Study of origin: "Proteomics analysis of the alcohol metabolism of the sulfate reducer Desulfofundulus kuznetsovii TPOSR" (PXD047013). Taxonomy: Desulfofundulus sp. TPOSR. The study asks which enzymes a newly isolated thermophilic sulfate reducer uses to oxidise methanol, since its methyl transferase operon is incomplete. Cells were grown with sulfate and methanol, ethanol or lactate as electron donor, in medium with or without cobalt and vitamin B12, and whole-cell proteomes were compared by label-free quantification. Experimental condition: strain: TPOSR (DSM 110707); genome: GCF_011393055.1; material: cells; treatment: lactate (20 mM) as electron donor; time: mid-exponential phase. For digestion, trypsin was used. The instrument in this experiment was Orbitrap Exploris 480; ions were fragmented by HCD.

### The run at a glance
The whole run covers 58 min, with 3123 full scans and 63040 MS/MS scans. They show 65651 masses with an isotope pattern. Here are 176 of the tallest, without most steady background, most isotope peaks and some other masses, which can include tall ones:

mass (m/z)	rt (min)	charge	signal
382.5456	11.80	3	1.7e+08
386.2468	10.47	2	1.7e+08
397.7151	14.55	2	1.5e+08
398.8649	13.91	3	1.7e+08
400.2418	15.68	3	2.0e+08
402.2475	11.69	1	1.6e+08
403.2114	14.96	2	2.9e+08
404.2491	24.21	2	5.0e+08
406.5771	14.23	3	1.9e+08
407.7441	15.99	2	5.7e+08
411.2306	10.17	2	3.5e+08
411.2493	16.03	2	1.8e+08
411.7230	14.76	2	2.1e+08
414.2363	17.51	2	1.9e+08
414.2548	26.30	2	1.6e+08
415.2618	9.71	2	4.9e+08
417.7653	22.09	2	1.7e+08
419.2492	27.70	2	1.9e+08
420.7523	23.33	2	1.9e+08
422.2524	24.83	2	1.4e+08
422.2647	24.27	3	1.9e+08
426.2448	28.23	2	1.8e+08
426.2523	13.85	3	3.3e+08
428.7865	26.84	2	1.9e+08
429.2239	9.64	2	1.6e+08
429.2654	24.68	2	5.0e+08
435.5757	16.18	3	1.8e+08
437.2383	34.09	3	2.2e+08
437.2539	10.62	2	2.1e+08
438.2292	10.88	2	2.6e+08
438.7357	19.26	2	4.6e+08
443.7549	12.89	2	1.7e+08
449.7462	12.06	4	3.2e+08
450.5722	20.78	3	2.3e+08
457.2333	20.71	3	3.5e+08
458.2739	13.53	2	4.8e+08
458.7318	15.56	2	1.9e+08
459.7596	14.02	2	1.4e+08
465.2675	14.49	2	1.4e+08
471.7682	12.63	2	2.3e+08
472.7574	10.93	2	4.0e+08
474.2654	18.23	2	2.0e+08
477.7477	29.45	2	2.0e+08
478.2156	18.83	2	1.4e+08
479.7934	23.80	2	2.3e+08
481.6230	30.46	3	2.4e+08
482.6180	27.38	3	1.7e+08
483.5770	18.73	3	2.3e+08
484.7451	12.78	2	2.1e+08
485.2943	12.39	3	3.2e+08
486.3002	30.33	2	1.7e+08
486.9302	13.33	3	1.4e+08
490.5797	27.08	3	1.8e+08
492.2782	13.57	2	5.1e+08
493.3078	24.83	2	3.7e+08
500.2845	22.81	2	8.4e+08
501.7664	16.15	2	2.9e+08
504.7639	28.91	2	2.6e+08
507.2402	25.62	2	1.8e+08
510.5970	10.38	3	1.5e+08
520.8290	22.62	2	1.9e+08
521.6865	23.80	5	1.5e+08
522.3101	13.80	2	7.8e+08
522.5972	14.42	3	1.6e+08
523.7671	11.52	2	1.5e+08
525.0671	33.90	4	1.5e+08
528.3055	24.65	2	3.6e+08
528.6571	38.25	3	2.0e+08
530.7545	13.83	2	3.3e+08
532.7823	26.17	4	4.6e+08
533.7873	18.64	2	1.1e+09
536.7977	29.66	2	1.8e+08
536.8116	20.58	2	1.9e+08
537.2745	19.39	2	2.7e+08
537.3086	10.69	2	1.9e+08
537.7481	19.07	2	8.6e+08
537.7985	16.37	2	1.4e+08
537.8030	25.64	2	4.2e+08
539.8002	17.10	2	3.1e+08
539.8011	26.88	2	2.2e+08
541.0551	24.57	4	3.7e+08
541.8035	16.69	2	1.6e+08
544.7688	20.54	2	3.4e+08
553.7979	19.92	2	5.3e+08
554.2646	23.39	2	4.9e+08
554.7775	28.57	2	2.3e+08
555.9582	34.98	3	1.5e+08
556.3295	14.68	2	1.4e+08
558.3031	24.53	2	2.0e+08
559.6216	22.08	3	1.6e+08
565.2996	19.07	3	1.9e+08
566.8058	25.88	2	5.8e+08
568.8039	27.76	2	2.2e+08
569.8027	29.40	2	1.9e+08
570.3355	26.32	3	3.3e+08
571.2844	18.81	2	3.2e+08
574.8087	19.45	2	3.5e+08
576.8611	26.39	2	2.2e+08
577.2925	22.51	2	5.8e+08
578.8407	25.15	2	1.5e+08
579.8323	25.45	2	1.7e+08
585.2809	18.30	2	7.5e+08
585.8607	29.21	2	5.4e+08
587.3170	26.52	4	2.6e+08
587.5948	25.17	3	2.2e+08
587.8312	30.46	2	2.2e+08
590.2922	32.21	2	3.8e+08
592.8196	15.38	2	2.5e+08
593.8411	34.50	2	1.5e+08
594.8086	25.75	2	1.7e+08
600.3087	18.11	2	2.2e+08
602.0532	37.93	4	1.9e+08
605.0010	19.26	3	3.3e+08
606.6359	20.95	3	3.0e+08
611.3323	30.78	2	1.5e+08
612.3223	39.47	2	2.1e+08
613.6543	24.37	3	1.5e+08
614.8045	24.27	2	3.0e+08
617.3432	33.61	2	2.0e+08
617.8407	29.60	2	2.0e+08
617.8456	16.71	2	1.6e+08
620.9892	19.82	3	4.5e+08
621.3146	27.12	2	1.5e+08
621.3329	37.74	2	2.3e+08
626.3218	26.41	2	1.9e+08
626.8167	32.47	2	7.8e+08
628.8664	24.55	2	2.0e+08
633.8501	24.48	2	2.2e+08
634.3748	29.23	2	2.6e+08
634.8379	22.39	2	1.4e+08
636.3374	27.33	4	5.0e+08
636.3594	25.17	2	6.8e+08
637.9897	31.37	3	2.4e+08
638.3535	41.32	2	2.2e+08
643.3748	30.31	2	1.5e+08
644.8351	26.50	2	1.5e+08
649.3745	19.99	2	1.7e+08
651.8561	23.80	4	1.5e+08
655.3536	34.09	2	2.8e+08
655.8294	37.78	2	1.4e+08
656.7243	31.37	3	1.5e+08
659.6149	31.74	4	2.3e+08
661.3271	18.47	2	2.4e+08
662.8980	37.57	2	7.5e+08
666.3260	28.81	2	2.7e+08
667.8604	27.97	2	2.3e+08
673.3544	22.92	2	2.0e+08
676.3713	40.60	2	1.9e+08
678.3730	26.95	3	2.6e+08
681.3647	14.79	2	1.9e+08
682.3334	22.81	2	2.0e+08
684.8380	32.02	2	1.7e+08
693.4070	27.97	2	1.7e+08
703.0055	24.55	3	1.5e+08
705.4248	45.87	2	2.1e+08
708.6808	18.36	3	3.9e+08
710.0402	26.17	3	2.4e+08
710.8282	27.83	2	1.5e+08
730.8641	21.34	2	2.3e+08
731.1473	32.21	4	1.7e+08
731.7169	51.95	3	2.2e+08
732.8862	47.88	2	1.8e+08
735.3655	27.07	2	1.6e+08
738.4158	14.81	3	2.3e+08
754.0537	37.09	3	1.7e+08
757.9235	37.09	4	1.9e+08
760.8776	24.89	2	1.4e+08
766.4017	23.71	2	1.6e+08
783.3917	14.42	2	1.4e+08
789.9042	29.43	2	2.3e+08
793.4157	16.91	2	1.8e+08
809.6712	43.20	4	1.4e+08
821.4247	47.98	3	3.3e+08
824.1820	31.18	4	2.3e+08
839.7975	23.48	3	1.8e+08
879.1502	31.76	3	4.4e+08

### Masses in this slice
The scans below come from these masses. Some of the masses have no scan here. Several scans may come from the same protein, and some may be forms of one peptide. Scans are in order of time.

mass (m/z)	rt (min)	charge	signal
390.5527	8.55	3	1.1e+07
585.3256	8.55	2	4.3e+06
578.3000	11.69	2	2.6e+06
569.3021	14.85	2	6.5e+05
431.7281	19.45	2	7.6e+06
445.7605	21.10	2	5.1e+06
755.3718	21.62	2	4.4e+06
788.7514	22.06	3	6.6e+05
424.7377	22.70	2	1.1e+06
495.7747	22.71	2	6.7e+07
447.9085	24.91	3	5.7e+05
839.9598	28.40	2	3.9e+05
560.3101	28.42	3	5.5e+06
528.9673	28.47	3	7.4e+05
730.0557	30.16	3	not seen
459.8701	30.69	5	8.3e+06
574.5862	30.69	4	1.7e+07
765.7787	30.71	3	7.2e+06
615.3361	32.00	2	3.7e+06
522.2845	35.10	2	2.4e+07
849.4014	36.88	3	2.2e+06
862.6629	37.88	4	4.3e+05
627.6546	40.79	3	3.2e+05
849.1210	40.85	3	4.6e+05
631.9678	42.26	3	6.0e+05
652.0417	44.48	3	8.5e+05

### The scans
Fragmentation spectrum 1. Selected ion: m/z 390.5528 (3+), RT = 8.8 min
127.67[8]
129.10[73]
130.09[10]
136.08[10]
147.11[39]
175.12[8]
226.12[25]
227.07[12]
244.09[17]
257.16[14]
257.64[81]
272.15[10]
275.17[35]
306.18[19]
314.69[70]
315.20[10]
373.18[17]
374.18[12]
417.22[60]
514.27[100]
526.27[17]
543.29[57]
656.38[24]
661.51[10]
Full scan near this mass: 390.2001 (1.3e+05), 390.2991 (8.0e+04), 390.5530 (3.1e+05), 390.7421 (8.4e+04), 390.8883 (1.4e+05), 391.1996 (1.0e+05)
Matched peaks:
175.12,y1
257.64,y5++
272.15,b4++
417.22,y4
514.27,y5
526.27,b4-NH3
543.29,b4
656.38,b5
Peptide: KREEIPGGQR
Confidence: high

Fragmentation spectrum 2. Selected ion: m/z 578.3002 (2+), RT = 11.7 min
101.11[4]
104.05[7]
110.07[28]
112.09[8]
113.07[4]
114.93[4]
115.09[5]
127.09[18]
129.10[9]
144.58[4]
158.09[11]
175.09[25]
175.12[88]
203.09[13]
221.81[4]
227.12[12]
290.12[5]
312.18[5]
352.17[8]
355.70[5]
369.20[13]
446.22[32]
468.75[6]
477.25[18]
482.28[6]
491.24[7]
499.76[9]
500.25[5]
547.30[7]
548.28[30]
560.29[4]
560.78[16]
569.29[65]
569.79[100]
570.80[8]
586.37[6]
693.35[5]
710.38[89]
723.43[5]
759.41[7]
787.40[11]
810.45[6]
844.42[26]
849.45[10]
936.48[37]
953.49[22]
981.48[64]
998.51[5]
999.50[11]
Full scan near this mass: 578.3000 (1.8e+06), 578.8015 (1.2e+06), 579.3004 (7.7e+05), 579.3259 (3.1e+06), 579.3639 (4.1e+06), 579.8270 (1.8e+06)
Matched peaks:
104.05,imm M
110.07,imm H
112.09,imm R-NH3
158.09,y1-NH3
175.09,a2
175.12,y1
203.09,b2
290.12,b3
312.18,y2
352.17,y3-NH3
355.70,y6++
369.20,y3
446.22,b4
468.75,y8-NH3++
482.28,y4
491.24,b9++
569.29,precursor-H2O++
569.79,precursor-NH3++
693.35,y6-NH3
710.38,y6
759.41,a7
787.40,b7
844.42,b8
849.45,y7-NH3
936.48,y8-NH3
953.49,a9
981.48,b9
Peptide: AMSRPMIGHR
Confidence: very high

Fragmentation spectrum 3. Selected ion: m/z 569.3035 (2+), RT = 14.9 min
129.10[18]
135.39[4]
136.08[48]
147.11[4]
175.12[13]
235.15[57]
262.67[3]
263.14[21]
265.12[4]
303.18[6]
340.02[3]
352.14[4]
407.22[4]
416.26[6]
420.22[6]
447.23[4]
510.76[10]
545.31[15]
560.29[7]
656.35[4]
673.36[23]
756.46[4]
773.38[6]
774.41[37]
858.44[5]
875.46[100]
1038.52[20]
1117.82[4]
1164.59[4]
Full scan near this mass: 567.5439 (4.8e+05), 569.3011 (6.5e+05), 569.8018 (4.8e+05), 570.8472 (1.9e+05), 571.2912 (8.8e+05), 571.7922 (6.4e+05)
Matched peaks:
136.08,imm Y
175.12,y1
235.15,a2
263.14,b2
265.12,internal-YT
303.18,y2
416.26,y3
447.23,b4-H2O
510.76,y8-H2O++
545.31,y4
560.29,precursor-H2O++
673.36,y5
774.41,y6
858.44,y7-NH3
875.46,y7
1038.52,y8
Peptide: VYTTQEIQR
Confidence: very high

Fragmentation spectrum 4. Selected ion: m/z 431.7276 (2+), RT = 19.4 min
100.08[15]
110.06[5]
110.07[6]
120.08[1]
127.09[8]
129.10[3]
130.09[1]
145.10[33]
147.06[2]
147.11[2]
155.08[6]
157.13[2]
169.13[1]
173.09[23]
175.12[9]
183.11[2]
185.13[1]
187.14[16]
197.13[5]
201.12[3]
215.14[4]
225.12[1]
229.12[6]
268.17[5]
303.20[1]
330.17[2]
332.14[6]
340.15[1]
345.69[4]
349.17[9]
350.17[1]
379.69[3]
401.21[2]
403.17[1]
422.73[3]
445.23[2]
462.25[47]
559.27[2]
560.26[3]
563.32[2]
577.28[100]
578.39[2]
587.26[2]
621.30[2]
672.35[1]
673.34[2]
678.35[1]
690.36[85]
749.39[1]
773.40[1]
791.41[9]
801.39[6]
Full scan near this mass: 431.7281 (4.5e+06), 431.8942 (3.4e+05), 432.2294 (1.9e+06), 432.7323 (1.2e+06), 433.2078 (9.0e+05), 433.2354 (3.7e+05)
Matched peaks:
145.10,a2
155.08,b2-H2O
173.09,b2
175.12,y1
187.14,internal-TL-CO
197.13,internal-TL-H2O
201.12,internal-LD-CO
215.14,internal-TL
229.12,internal-LD
268.17,b3-H2O
330.17,internal-TLD
332.14,y2-NH3
345.69,y5++
349.17,y2
401.21,b4
403.17,internal-DLC(pam)
422.73,precursor-H2O++
445.23,y3-NH3
462.25,y3
559.27,y4-H2O
560.26,y4-NH3
577.28,y4
672.35,y5-H2O
673.34,y5-NH3
690.36,y5
773.40,y6-H2O
791.41,y6
Peptide: ATLDLC(pam)R
Confidence: very high

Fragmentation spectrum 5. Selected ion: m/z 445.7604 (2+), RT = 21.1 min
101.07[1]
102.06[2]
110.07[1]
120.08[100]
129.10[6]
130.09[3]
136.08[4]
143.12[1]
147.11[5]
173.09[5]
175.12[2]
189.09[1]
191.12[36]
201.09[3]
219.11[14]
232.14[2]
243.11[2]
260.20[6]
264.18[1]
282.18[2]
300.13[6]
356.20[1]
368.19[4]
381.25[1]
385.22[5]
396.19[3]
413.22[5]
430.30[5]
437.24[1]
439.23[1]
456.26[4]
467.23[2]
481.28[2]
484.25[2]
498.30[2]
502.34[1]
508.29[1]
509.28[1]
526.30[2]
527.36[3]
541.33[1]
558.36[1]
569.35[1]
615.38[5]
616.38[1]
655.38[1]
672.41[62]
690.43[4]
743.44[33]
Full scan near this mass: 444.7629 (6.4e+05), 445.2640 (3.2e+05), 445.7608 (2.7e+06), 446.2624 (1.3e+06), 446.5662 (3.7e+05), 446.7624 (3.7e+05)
Matched peaks:
101.07,imm Q
120.08,imm F
129.10,y1-H2O
130.09,y1-NH3
147.11,y1
191.12,a2
219.11,b2
243.11,internal-GGQ
260.20,y2
300.13,internal-GGQG
356.20,internal-GQGI
430.30,y4
541.33,y5-NH3
558.36,y5
615.38,y6
655.38,y7-NH3
672.41,y7
743.44,y8
Peptide: FAGGQGILK
Confidence: very high

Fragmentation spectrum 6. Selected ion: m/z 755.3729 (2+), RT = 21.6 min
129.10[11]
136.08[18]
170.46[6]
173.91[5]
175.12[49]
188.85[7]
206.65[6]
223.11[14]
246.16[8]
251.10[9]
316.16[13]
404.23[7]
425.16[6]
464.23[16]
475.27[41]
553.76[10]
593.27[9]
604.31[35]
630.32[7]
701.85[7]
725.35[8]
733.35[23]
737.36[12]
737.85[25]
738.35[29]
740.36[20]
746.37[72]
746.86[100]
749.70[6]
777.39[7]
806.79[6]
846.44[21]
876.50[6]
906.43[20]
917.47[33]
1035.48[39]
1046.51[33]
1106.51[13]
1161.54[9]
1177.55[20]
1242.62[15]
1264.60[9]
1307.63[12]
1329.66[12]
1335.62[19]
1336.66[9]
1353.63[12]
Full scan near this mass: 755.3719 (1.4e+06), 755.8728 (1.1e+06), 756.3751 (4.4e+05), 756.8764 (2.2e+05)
Matched peaks:
136.08,imm Y
175.12,y1
223.11,a2
246.16,y2
251.10,b2
316.16,y3-NH3
404.23,y4
464.23,b4
475.27,y5
553.76,b10++
593.27,b5
604.31,y6
630.32,y12++
733.35,y7
746.37,precursor-H2O++
746.86,precursor-NH3++
777.39,b7
846.44,y8
906.43,b8
917.47,y9
1035.48,b9
1046.51,y10
1106.51,b10
1177.55,b11
1242.62,y12-NH3
1264.60,b12
1307.63,a13
1329.66,y13-NH3
1335.62,b13
Peptide: YSGREALEEAASAR
Confidence: very high

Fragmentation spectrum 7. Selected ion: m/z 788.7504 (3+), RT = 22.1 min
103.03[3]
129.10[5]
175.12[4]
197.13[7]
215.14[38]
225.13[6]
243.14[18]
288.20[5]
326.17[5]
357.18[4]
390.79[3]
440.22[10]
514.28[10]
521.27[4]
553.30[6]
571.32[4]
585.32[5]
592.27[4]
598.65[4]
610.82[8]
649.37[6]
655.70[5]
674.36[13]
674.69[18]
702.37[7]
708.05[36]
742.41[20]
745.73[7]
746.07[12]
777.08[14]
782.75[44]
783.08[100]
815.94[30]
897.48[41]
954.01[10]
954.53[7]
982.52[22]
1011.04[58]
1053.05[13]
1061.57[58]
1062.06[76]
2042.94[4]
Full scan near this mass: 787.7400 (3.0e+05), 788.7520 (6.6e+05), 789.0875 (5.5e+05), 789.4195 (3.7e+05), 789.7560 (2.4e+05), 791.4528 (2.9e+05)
Matched peaks:
175.12,y1
215.14,a2
225.13,b2-H2O
243.14,b2
326.17,b3-H2O
440.22,b5-H2O
514.28,y5
521.27,y9++
553.30,b6-H2O
571.32,b6
585.32,y10++
649.37,y11++
674.36,y18+++
674.69,y18+++ iso1
708.05,y19+++
742.41,y13++
782.75,precursor-H2O+++
783.08,precursor-NH3+++
815.94,y14++
897.48,y15++
954.01,y16++
982.52,y17++
1011.04,y18++
1053.05,y19-NH3++
1061.57,y19++
Peptide: ELTGGLYFGEKKREEIPGGQR
Confidence: very high

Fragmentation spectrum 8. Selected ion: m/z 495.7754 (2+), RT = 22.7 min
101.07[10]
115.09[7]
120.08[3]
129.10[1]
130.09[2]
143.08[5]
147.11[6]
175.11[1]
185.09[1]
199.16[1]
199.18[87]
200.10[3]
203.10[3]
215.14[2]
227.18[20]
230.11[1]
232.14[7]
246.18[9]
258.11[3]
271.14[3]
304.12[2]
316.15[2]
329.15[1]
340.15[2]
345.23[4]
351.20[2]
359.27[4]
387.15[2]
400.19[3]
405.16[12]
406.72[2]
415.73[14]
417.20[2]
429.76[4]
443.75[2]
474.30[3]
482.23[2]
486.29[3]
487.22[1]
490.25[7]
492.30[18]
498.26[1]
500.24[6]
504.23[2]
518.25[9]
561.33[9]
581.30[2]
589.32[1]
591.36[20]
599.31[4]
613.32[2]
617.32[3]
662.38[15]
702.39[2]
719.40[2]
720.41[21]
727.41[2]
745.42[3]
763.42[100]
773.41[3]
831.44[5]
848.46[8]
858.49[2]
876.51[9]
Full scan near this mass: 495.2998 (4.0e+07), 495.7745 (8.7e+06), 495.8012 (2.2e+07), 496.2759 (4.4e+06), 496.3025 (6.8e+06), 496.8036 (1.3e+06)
Matched peaks:
101.07,imm Q
115.09,a2
120.08,imm F
143.08,b2
232.14,y2
271.14,b3
329.15,internal-AQE
345.23,y3
400.19,b4
415.73,y7-H2O++
482.23,b5-NH3
492.30,y4
591.36,y5
702.39,y6-H2O
720.41,y6
831.44,y7-NH3
848.46,y7
Peptide: AAQEVFLGR
Confidence: very high
Apparently also in the isolation window: LITTSDIVK, charge 2, m/z 495.30; its peaks: y1 147.11, b2 227.18, y2 246.18, y3 359.27, y4 474.30, y5 561.33, y6 662.38, y7 763.42, y8 876.51

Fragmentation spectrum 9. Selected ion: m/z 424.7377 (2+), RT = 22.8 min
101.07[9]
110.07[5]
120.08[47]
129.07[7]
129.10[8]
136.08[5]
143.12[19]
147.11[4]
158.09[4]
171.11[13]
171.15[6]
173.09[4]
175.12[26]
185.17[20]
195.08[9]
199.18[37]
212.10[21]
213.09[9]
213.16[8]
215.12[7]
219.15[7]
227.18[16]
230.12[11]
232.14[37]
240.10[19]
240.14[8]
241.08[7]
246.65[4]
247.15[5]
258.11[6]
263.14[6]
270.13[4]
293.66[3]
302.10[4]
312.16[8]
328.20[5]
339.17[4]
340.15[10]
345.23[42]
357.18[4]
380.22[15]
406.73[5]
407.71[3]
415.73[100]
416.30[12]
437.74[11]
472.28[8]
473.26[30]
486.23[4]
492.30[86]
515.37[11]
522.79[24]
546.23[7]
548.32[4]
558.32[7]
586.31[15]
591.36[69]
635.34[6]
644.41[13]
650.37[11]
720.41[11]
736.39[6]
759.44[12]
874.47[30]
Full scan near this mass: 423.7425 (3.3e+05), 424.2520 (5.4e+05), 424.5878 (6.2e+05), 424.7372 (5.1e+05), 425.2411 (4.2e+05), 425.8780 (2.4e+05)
Compared with scan 8, this peptide measures about 142.08 Da lighter. The two peak together, so the shorter may have broken off the longer in the ion source. The peaks in common include scan 8's y2, y3, y4, y5 and y6. Shifted by that mass: scan 8's b4 to 258.11 (b2 here).
Matched peaks:
101.07,a1
120.08,imm F
143.12,internal-LG-CO
158.09,y1-NH3
171.11,internal-LG
175.12,y1
215.12,y2-NH3
230.12,a2
232.14,y2
240.10,b2-H2O
241.08,b2-NH3
246.65,y4++
258.11,b2
328.20,y3-NH3
339.17,b3-H2O
340.15,b3-NH3
345.23,y3
357.18,b3
415.73,precursor-H2O++
486.23,b4-H2O
492.30,y4
591.36,y5
720.41,y6
Peptide: QEVFLGR
Confidence: very high

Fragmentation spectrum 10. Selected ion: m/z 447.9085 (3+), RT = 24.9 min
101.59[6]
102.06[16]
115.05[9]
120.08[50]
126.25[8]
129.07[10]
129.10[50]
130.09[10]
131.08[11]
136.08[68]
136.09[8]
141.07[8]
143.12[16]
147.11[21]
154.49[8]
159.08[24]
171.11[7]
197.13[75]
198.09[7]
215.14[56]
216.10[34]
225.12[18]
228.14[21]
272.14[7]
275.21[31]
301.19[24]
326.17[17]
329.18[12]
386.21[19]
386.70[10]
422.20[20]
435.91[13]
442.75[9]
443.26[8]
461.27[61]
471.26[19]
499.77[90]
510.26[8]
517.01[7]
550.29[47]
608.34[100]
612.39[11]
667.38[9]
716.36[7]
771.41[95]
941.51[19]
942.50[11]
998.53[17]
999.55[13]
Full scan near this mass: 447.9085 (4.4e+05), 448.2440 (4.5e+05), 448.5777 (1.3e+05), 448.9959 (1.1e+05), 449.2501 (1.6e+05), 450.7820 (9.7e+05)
Against scan 7, the neutral mass is about 1022.53 Da lighter. Moved by the same mass, divided by the ion's charge: scan 7's y15++ to 386.21 (y6++ here), y16++ to 442.75 (y7++ here), y17++ to 471.26 (y8++ here), y18++ to 499.77 (y9++ here).
Matched peaks:
102.06,a1
115.05,internal-GG
120.08,imm F
129.10,y1-H2O
130.09,y1-NH3
131.08,internal-TG-CO
136.08,imm Y
141.07,internal-TG-H2O
143.12,internal-GL-CO
147.11,y1
159.08,internal-TG
171.11,internal-GL
198.09,internal-TGG-H2O
215.14,a2
216.10,internal-TGG
225.12,b2-H2O
228.14,internal-GGL
275.21,y2
326.17,b3-H2O
329.18,internal-LTGG
386.21,y6++
442.75,y7++
443.26,y4-H2O
461.27,y4
471.26,y8++
499.77,y9++
550.29,y10++
608.34,y5
716.36,b7-H2O
771.41,y6
941.51,y8
998.53,y9
Peptide: ELTGGLYFGEKK
Confidence: very high

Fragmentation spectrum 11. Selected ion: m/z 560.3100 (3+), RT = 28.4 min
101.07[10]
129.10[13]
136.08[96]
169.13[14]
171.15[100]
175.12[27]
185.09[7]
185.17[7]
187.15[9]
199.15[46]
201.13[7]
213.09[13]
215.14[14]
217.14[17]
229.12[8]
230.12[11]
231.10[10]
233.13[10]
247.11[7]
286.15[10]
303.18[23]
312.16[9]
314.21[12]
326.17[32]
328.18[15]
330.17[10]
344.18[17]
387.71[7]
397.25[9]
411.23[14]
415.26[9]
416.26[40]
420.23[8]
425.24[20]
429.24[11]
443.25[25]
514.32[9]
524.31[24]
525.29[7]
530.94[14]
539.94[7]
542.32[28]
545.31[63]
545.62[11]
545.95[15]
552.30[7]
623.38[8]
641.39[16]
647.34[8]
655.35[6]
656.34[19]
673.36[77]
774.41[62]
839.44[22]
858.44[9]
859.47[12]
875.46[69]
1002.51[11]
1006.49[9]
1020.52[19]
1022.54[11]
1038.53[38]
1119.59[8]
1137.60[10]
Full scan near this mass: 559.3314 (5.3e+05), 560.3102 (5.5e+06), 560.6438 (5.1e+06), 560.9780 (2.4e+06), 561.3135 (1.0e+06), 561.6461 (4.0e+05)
Relative to scan 3, this peptide measures about 541.32 Da heavier. The peaks in common include that scan's y1, y2, y3, y4, y5, y6, y7 and y8.
Matched peaks:
101.07,imm Q
136.08,imm Y
171.15,a2
175.12,y1
187.15,internal-TL-CO
199.15,b2
201.13,internal-VE-CO
213.09,internal-ET-H2O
215.14,internal-TL
229.12,internal-VE
230.12,internal-TQ
231.10,internal-ET
286.15,y2-NH3
303.18,y2
312.16,internal-VET-H2O
314.21,internal-TLV
326.17,internal-ETL-H2O
328.18,b3
330.17,internal-VET
344.18,internal-ETL
387.71,y6++
411.23,b4-H2O
416.26,y3
429.24,b4
443.25,internal-VETL
514.32,a5
524.31,b5-H2O
542.32,b5
545.31,y4
623.38,b6-H2O
641.39,b6
655.35,y5-H2O
656.34,y5-NH3
673.36,y5
774.41,y6
858.44,y7-NH3
875.46,y7
1020.52,y8-H2O
1038.53,y8
1119.59,y9-H2O
1137.60,y9
Peptide: VVETLVYTTQEIQR
Confidence: very high

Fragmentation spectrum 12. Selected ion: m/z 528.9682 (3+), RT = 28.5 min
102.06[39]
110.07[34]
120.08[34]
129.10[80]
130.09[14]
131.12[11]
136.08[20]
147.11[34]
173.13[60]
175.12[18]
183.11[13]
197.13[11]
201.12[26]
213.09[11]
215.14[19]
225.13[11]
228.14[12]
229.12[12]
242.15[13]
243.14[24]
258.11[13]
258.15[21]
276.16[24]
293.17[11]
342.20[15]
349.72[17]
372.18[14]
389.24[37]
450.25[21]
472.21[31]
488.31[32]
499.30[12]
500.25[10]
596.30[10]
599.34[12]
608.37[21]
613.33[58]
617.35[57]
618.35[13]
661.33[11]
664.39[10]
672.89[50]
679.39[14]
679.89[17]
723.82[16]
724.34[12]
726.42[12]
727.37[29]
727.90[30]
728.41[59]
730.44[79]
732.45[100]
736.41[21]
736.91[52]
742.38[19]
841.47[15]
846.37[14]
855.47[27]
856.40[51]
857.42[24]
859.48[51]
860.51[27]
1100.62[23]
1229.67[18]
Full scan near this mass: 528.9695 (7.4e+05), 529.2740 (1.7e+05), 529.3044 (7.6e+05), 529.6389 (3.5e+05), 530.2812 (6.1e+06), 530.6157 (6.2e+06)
Matched peaks:
102.06,imm E
129.10,y1-H2O
130.09,y1-NH3
147.11,y1
228.14,b2
242.15,internal-GAL
243.14,b4++
258.11,internal-EGA
258.15,y2-H2O
276.16,y2
342.20,internal-LEV
389.24,y3
488.31,y4
596.30,b6-NH3
599.34,y5-H2O
613.33,b6
617.35,y5
679.39,y12++
679.89,y12++ iso1
726.42,b7
727.90,y13-NH3++
730.44,y6
736.41,y13++
841.47,y7-H2O
855.47,b8
859.48,y7
1100.62,y10
1229.67,y11
Peptide: INKEGALELEVLEK
Confidence: very high

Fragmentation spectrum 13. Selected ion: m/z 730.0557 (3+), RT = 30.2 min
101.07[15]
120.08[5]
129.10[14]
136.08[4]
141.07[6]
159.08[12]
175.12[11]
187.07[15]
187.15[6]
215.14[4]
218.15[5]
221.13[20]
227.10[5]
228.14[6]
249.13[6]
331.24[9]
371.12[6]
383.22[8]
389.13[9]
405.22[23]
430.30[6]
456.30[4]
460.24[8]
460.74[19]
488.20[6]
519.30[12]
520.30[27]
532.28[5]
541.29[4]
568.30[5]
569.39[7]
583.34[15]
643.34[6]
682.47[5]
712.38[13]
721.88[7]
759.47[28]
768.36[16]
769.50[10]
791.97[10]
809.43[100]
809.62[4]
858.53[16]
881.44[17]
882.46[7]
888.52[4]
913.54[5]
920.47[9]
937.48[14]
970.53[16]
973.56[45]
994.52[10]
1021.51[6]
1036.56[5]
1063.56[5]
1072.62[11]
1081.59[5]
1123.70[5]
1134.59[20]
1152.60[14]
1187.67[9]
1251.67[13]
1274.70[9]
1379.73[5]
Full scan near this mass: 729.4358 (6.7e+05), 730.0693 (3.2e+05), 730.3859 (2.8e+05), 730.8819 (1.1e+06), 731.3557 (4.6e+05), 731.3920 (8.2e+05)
Matched peaks: -
Peptide: unidentified

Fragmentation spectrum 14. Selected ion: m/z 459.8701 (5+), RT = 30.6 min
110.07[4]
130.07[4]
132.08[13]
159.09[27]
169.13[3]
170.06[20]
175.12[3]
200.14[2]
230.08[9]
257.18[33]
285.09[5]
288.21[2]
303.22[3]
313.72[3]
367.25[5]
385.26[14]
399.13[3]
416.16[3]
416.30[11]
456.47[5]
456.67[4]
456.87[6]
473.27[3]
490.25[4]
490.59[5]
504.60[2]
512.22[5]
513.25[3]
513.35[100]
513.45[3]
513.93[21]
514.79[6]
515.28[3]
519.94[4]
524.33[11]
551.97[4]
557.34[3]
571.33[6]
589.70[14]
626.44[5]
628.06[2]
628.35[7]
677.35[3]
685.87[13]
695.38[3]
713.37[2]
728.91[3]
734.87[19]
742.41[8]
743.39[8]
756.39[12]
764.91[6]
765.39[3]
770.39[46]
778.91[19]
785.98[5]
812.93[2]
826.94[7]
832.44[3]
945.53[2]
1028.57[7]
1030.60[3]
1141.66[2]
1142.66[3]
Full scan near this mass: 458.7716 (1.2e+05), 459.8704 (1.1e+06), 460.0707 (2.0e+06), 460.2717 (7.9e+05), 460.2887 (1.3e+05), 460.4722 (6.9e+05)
Matched peaks:
110.07,imm H
159.09,imm W
200.14,y3-NH3++
230.08,internal-DN
257.18,y4++
303.22,y2
313.72,y5++
367.25,internal-LRP
399.13,b3-NH3
416.30,y3
456.47,precursor-NH3^5
456.67,precursor-NH3^5 iso1
456.87,precursor-NH3^5 iso2
512.22,b4-NH3
513.35,y4
524.33,y14+++
557.34,y15+++
589.70,y16+++
626.44,y5
734.87,b13-NH3++
743.39,b13++
770.39,b14-NH3++
778.91,b14++
785.98,y14++
826.94,b15-NH3++
Peptide: WDNLPVHLRPEAGALLPLRK
Confidence: very high

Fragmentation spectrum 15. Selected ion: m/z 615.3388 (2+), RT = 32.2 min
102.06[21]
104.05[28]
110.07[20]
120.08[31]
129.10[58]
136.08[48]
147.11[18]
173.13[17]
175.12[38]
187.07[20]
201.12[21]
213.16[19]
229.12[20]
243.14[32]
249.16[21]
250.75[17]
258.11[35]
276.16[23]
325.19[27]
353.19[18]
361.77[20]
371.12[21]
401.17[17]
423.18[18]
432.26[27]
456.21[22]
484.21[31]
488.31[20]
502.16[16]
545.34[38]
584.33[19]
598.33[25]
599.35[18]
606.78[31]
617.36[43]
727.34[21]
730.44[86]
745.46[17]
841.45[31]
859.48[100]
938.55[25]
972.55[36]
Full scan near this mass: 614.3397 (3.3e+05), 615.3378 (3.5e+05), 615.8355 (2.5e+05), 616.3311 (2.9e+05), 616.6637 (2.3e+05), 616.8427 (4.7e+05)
Compared with scan 12, the neutral mass is about 355.22 Da lighter. The peaks in common include scan 12's y1, y2, y4, y5, y6 and y7. Shifted by that mass: scan 12's b6 to 258.11 (b3 here).
Matched peaks:
102.06,a1
129.10,y1-H2O
147.11,y1
187.07,b2
258.11,b3
276.16,y2
353.19,b4-H2O
488.31,y4
599.35,y5-H2O
617.36,y5
730.44,y6
841.45,y7-H2O
859.48,y7
972.55,y8
Peptide: EGALELEVLEK
Confidence: very high

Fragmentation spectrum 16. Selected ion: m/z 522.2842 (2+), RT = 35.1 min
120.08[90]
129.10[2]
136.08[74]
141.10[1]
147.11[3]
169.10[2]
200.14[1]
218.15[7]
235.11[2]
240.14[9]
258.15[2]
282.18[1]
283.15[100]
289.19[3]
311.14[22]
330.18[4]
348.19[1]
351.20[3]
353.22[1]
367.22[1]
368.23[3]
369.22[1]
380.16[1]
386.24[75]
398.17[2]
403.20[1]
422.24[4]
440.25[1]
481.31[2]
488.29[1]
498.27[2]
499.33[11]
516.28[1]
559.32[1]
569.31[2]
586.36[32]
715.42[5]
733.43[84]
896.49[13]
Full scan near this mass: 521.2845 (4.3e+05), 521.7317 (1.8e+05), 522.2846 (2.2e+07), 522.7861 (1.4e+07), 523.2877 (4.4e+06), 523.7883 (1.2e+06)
Matched peaks:
120.08,imm F
129.10,y1-H2O
136.08,imm Y
141.10,internal-PA-CO
147.11,y1
169.10,internal-PA
200.14,y2-H2O
218.15,y2
235.11,internal-FS
240.14,internal-PAA
282.18,internal-LPA
283.15,a2
289.19,y3
311.14,b2
330.18,internal-FSL-H2O
348.19,internal-FSL
353.22,internal-LPAA
367.22,y7++
368.23,y4-H2O
380.16,internal-YFS-H2O
386.24,y4
398.17,internal-YFS
499.33,y5
586.36,y6
715.42,y7-H2O
733.43,y7
896.49,y8
Peptide: FYFSLPAAK
Confidence: very high

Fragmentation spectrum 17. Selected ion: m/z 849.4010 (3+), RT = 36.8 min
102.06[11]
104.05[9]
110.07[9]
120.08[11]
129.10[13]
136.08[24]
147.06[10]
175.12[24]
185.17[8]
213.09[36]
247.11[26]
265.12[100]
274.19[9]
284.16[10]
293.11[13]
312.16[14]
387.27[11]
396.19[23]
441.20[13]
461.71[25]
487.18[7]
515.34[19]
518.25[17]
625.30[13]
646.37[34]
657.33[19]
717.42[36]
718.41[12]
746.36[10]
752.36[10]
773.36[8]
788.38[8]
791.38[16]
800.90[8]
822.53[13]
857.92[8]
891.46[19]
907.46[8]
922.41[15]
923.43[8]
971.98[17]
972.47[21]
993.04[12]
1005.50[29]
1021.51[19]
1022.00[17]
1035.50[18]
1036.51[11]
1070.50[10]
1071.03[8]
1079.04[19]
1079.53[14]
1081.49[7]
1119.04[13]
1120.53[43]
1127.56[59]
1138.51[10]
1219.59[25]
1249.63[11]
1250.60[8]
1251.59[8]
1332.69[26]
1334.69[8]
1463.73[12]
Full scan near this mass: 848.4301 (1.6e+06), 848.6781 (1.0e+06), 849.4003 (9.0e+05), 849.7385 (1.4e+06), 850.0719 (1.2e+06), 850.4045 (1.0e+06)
Matched peaks:
102.06,a1
104.05,imm M
110.07,imm H
136.08,imm Y
175.12,y1
213.09,internal-PD
265.12,a2
274.19,y2
293.11,b2
312.16,internal-PDV
387.27,y3
441.20,internal-PDVE
487.18,b4-H2O
515.34,y4
646.37,y5
717.42,y6
800.90,y13++
857.92,y14++
891.46,y7
907.46,y15++
971.98,y16++
1005.50,y8
1021.51,y17++
1070.50,y18-NH3++
1079.04,y18++
1119.04,y19-NH3++
1120.53,y9
1127.56,y19++
1219.59,y10
1332.69,y11
1463.73,y12
Peptide: EYPDVEVNHMLVDNC(pam)AMQLVR
Confidence: very high

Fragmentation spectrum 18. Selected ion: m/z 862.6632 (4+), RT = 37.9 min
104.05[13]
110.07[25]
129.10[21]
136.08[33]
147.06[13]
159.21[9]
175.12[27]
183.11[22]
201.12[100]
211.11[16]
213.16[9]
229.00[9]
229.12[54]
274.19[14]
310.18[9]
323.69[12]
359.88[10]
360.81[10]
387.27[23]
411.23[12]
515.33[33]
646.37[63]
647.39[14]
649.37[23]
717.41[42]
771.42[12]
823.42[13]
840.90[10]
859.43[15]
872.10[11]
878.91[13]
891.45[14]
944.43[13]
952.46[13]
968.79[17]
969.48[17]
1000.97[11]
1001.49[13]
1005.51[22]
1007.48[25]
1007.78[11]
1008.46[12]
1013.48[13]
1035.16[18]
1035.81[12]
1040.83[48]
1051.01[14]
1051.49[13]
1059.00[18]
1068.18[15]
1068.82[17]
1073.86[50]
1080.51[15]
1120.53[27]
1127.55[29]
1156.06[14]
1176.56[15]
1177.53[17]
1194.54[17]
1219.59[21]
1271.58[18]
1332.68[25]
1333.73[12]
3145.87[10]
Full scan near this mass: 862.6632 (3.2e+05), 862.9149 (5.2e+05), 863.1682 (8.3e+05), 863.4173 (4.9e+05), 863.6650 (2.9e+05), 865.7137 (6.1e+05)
Relative to scan 17, the neutral mass is about 901.44 Da heavier. The peaks in common include that scan's y5, y6, y7, y8, y9, y10, y11 and y19++. Moved by the same mass: that scan's b2 to 1194.54 (b10 here).
Matched peaks:
104.05,imm M
110.07,imm H
136.08,imm Y
175.12,y1
201.12,a2
211.11,b2-H2O
229.12,b2
274.19,y2
310.18,b3-H2O
323.69,y5++
387.27,y3
411.23,b4-H2O
515.33,y4
646.37,y5
717.41,y6
891.45,y7
968.79,y24+++
1005.51,y8
1013.48,b9-H2O
1040.83,y26+++
1073.86,y27+++
1120.53,y9
1127.55,y19++
1156.06,b20-NH3++
1176.56,b10-H2O
1177.53,b10-NH3
1194.54,b10
1219.59,y10
1332.68,y11
Peptide: EVVTDMAREYPDVEVNHMLVDNC(pam)AMQLVR
Confidence: very high

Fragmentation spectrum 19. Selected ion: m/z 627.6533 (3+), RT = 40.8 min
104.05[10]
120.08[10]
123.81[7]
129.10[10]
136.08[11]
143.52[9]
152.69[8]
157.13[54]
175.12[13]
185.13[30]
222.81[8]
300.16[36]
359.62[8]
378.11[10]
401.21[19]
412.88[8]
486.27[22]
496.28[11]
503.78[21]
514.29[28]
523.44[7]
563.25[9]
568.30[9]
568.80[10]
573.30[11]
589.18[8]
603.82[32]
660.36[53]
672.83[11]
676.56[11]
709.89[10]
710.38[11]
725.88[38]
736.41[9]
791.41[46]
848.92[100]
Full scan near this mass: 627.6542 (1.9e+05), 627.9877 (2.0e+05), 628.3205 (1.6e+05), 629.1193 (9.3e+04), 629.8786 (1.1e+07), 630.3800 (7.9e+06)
Matched peaks:
104.05,imm M
136.08,imm Y
157.13,a2
175.12,y1
185.13,b2
300.16,b3
503.78,y8++
568.30,y9++
568.80,y9++ iso1
603.82,y10++
660.36,y11++
725.88,y12++
791.41,y13++
848.92,y14++
Peptide: ALDMMLAEGLENVYRR
Confidence: very high

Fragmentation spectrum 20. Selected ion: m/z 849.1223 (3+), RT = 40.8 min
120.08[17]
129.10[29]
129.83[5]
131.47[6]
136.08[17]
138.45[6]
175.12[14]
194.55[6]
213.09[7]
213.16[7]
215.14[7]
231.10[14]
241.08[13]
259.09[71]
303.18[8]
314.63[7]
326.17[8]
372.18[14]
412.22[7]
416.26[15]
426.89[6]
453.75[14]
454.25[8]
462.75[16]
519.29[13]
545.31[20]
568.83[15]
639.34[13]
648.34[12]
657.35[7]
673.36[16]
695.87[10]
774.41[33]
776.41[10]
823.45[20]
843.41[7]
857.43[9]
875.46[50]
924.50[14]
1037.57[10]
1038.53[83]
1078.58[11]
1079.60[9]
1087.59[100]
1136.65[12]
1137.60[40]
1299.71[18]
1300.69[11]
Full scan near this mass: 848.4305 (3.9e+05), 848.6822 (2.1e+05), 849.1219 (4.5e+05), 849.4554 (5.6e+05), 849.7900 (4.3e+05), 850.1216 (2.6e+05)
Compared with scan 11, the neutral mass is about 866.44 Da heavier. The peaks in common include scan 11's y2, y3, y4, y5, y6, y7, y8 and y9.
Matched peaks:
136.08,imm Y
175.12,y1
213.16,internal-LV
215.14,internal-TL
231.10,a2
241.08,b2-H2O
259.09,b2
303.18,y2
372.18,b3
416.26,y3
545.31,y4
639.34,b12-H2O++
648.34,b12++
673.36,y5
695.87,b13-H2O++
774.41,y6
875.46,y7
1038.53,y8
1078.58,y19-H2O++
1087.59,y19++
1137.60,y9
Peptide: EEIPGGQRVVETLVYTTQEIQR
Confidence: very high

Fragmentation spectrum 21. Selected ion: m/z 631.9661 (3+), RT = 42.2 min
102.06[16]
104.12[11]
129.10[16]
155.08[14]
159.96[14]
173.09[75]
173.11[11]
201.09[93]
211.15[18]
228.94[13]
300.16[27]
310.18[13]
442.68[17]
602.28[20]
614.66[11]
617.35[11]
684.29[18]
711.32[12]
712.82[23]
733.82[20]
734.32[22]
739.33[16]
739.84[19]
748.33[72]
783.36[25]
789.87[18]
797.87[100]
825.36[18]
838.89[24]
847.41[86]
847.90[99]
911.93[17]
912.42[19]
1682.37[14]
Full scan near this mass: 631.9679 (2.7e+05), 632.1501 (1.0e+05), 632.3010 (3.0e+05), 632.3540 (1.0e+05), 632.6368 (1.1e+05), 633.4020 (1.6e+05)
Matched peaks:
102.06,imm E
129.10,y1-H2O
173.09,a2
201.09,b2
300.16,b3
712.82,y12++
739.33,y13-H2O++
739.84,y13-H2O++ iso1
748.33,y13++
797.87,y14++
838.89,y15-NH3++
847.41,y15++
847.90,y15++ iso1
911.93,y16++
Peptide: AEVVAFNDLYQLGSMAK plus a calcium ion in place of two protons (+37.947 Da), site not determined
Confidence: low

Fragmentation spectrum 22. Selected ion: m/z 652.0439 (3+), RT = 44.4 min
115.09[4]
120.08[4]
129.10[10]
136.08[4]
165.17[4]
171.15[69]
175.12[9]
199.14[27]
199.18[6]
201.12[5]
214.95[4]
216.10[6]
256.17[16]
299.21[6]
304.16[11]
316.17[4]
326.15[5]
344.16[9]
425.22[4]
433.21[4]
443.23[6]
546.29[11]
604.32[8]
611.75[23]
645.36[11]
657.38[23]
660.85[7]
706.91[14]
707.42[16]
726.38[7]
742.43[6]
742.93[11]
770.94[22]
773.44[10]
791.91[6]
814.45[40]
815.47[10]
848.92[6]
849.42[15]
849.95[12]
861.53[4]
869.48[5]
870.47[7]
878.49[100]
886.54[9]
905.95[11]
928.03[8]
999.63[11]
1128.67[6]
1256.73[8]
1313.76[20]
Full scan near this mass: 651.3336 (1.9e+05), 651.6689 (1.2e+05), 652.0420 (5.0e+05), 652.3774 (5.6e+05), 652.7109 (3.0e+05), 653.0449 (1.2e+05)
Matched peaks: -
Peptide: unassigned

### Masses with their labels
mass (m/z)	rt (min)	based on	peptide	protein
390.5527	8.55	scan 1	KREEIPGGQR	leuB
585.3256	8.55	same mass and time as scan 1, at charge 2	KREEIPGGQR	leuB
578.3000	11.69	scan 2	AMSRPMIGHR	Aspartate aminotransferase (A0A1M6LFM0)
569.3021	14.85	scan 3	VYTTQEIQR	leuB
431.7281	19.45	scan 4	ATLDLC(pam)R	leuB
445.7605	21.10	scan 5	FAGGQGILK	Aspartate aminotransferase (A0A1M6LFM0)
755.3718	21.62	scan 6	YSGREALEEAASAR	ychF
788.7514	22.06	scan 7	ELTGGLYFGEKKREEIPGGQR	leuB
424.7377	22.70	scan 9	QEVFLGR	Aspartate aminotransferase (A0A1M6LFM0)
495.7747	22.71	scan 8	AAQEVFLGR	Aspartate aminotransferase (A0A1M6LFM0)
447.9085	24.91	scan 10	ELTGGLYFGEKK	leuB
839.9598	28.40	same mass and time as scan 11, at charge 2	VVETLVYTTQEIQR	leuB
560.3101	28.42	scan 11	VVETLVYTTQEIQR	leuB
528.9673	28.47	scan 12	INKEGALELEVLEK	ychF
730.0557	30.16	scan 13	unknown	-
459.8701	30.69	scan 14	WDNLPVHLRPEAGALLPLRK	leuB
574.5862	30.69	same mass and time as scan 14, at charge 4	WDNLPVHLRPEAGALLPLRK	leuB
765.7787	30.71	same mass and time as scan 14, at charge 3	WDNLPVHLRPEAGALLPLRK	leuB
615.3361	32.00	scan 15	EGALELEVLEK	ychF
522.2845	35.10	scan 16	FYFSLPAAK	Aspartate aminotransferase (A0A1M6LFM0)
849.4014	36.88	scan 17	EYPDVEVNHMLVDNC(pam)AMQLVR	leuB
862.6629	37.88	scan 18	EVVTDMAREYPDVEVNHMLVDNC(pam)AMQLVR	leuB
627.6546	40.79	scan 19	ALDMMLAEGLENVYRR	Aspartate aminotransferase (A0A1M6LFM0)
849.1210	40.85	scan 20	EEIPGGQRVVETLVYTTQEIQR	leuB
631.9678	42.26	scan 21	AEVVAFNDLYQLGSMAK + a calcium ion in place of two protons (+37.947 Da) (site open) (only a guess)	ychF, if the peptide is right
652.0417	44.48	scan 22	unknown	-

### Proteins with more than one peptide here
- Scans 1, 3, 4, 7, 10, 11, 14, 17, 18 and 20: 10 peptides of 3-isopropylmalate dehydrogenase (leuB, A0A1M6E4N2, Desulfofundulus thermosubterraneus). These scans cover residues 58-64, 79-98, 136-170 and 203-231 of its 361 residues.
- Scans 2, 5, 8, 9, 16 and 19: 6 peptides of Aspartate aminotransferase (SAMN02745219_03141, A0A1M6LFM0, Desulfofundulus thermosubterraneus). These scans cover residues 22-31, 220-228, 251-266, 322-330 and 373-381 of its 383 residues.
- Scans 6, 12 and 15: 3 peptides of Ribosome-binding ATPase YchF (ychF, A0A1M6IJ80, Desulfofundulus thermosubterraneus). These scans cover residues 152-165 and 216-229 of its 363 residues. Scan 21 may belong here too.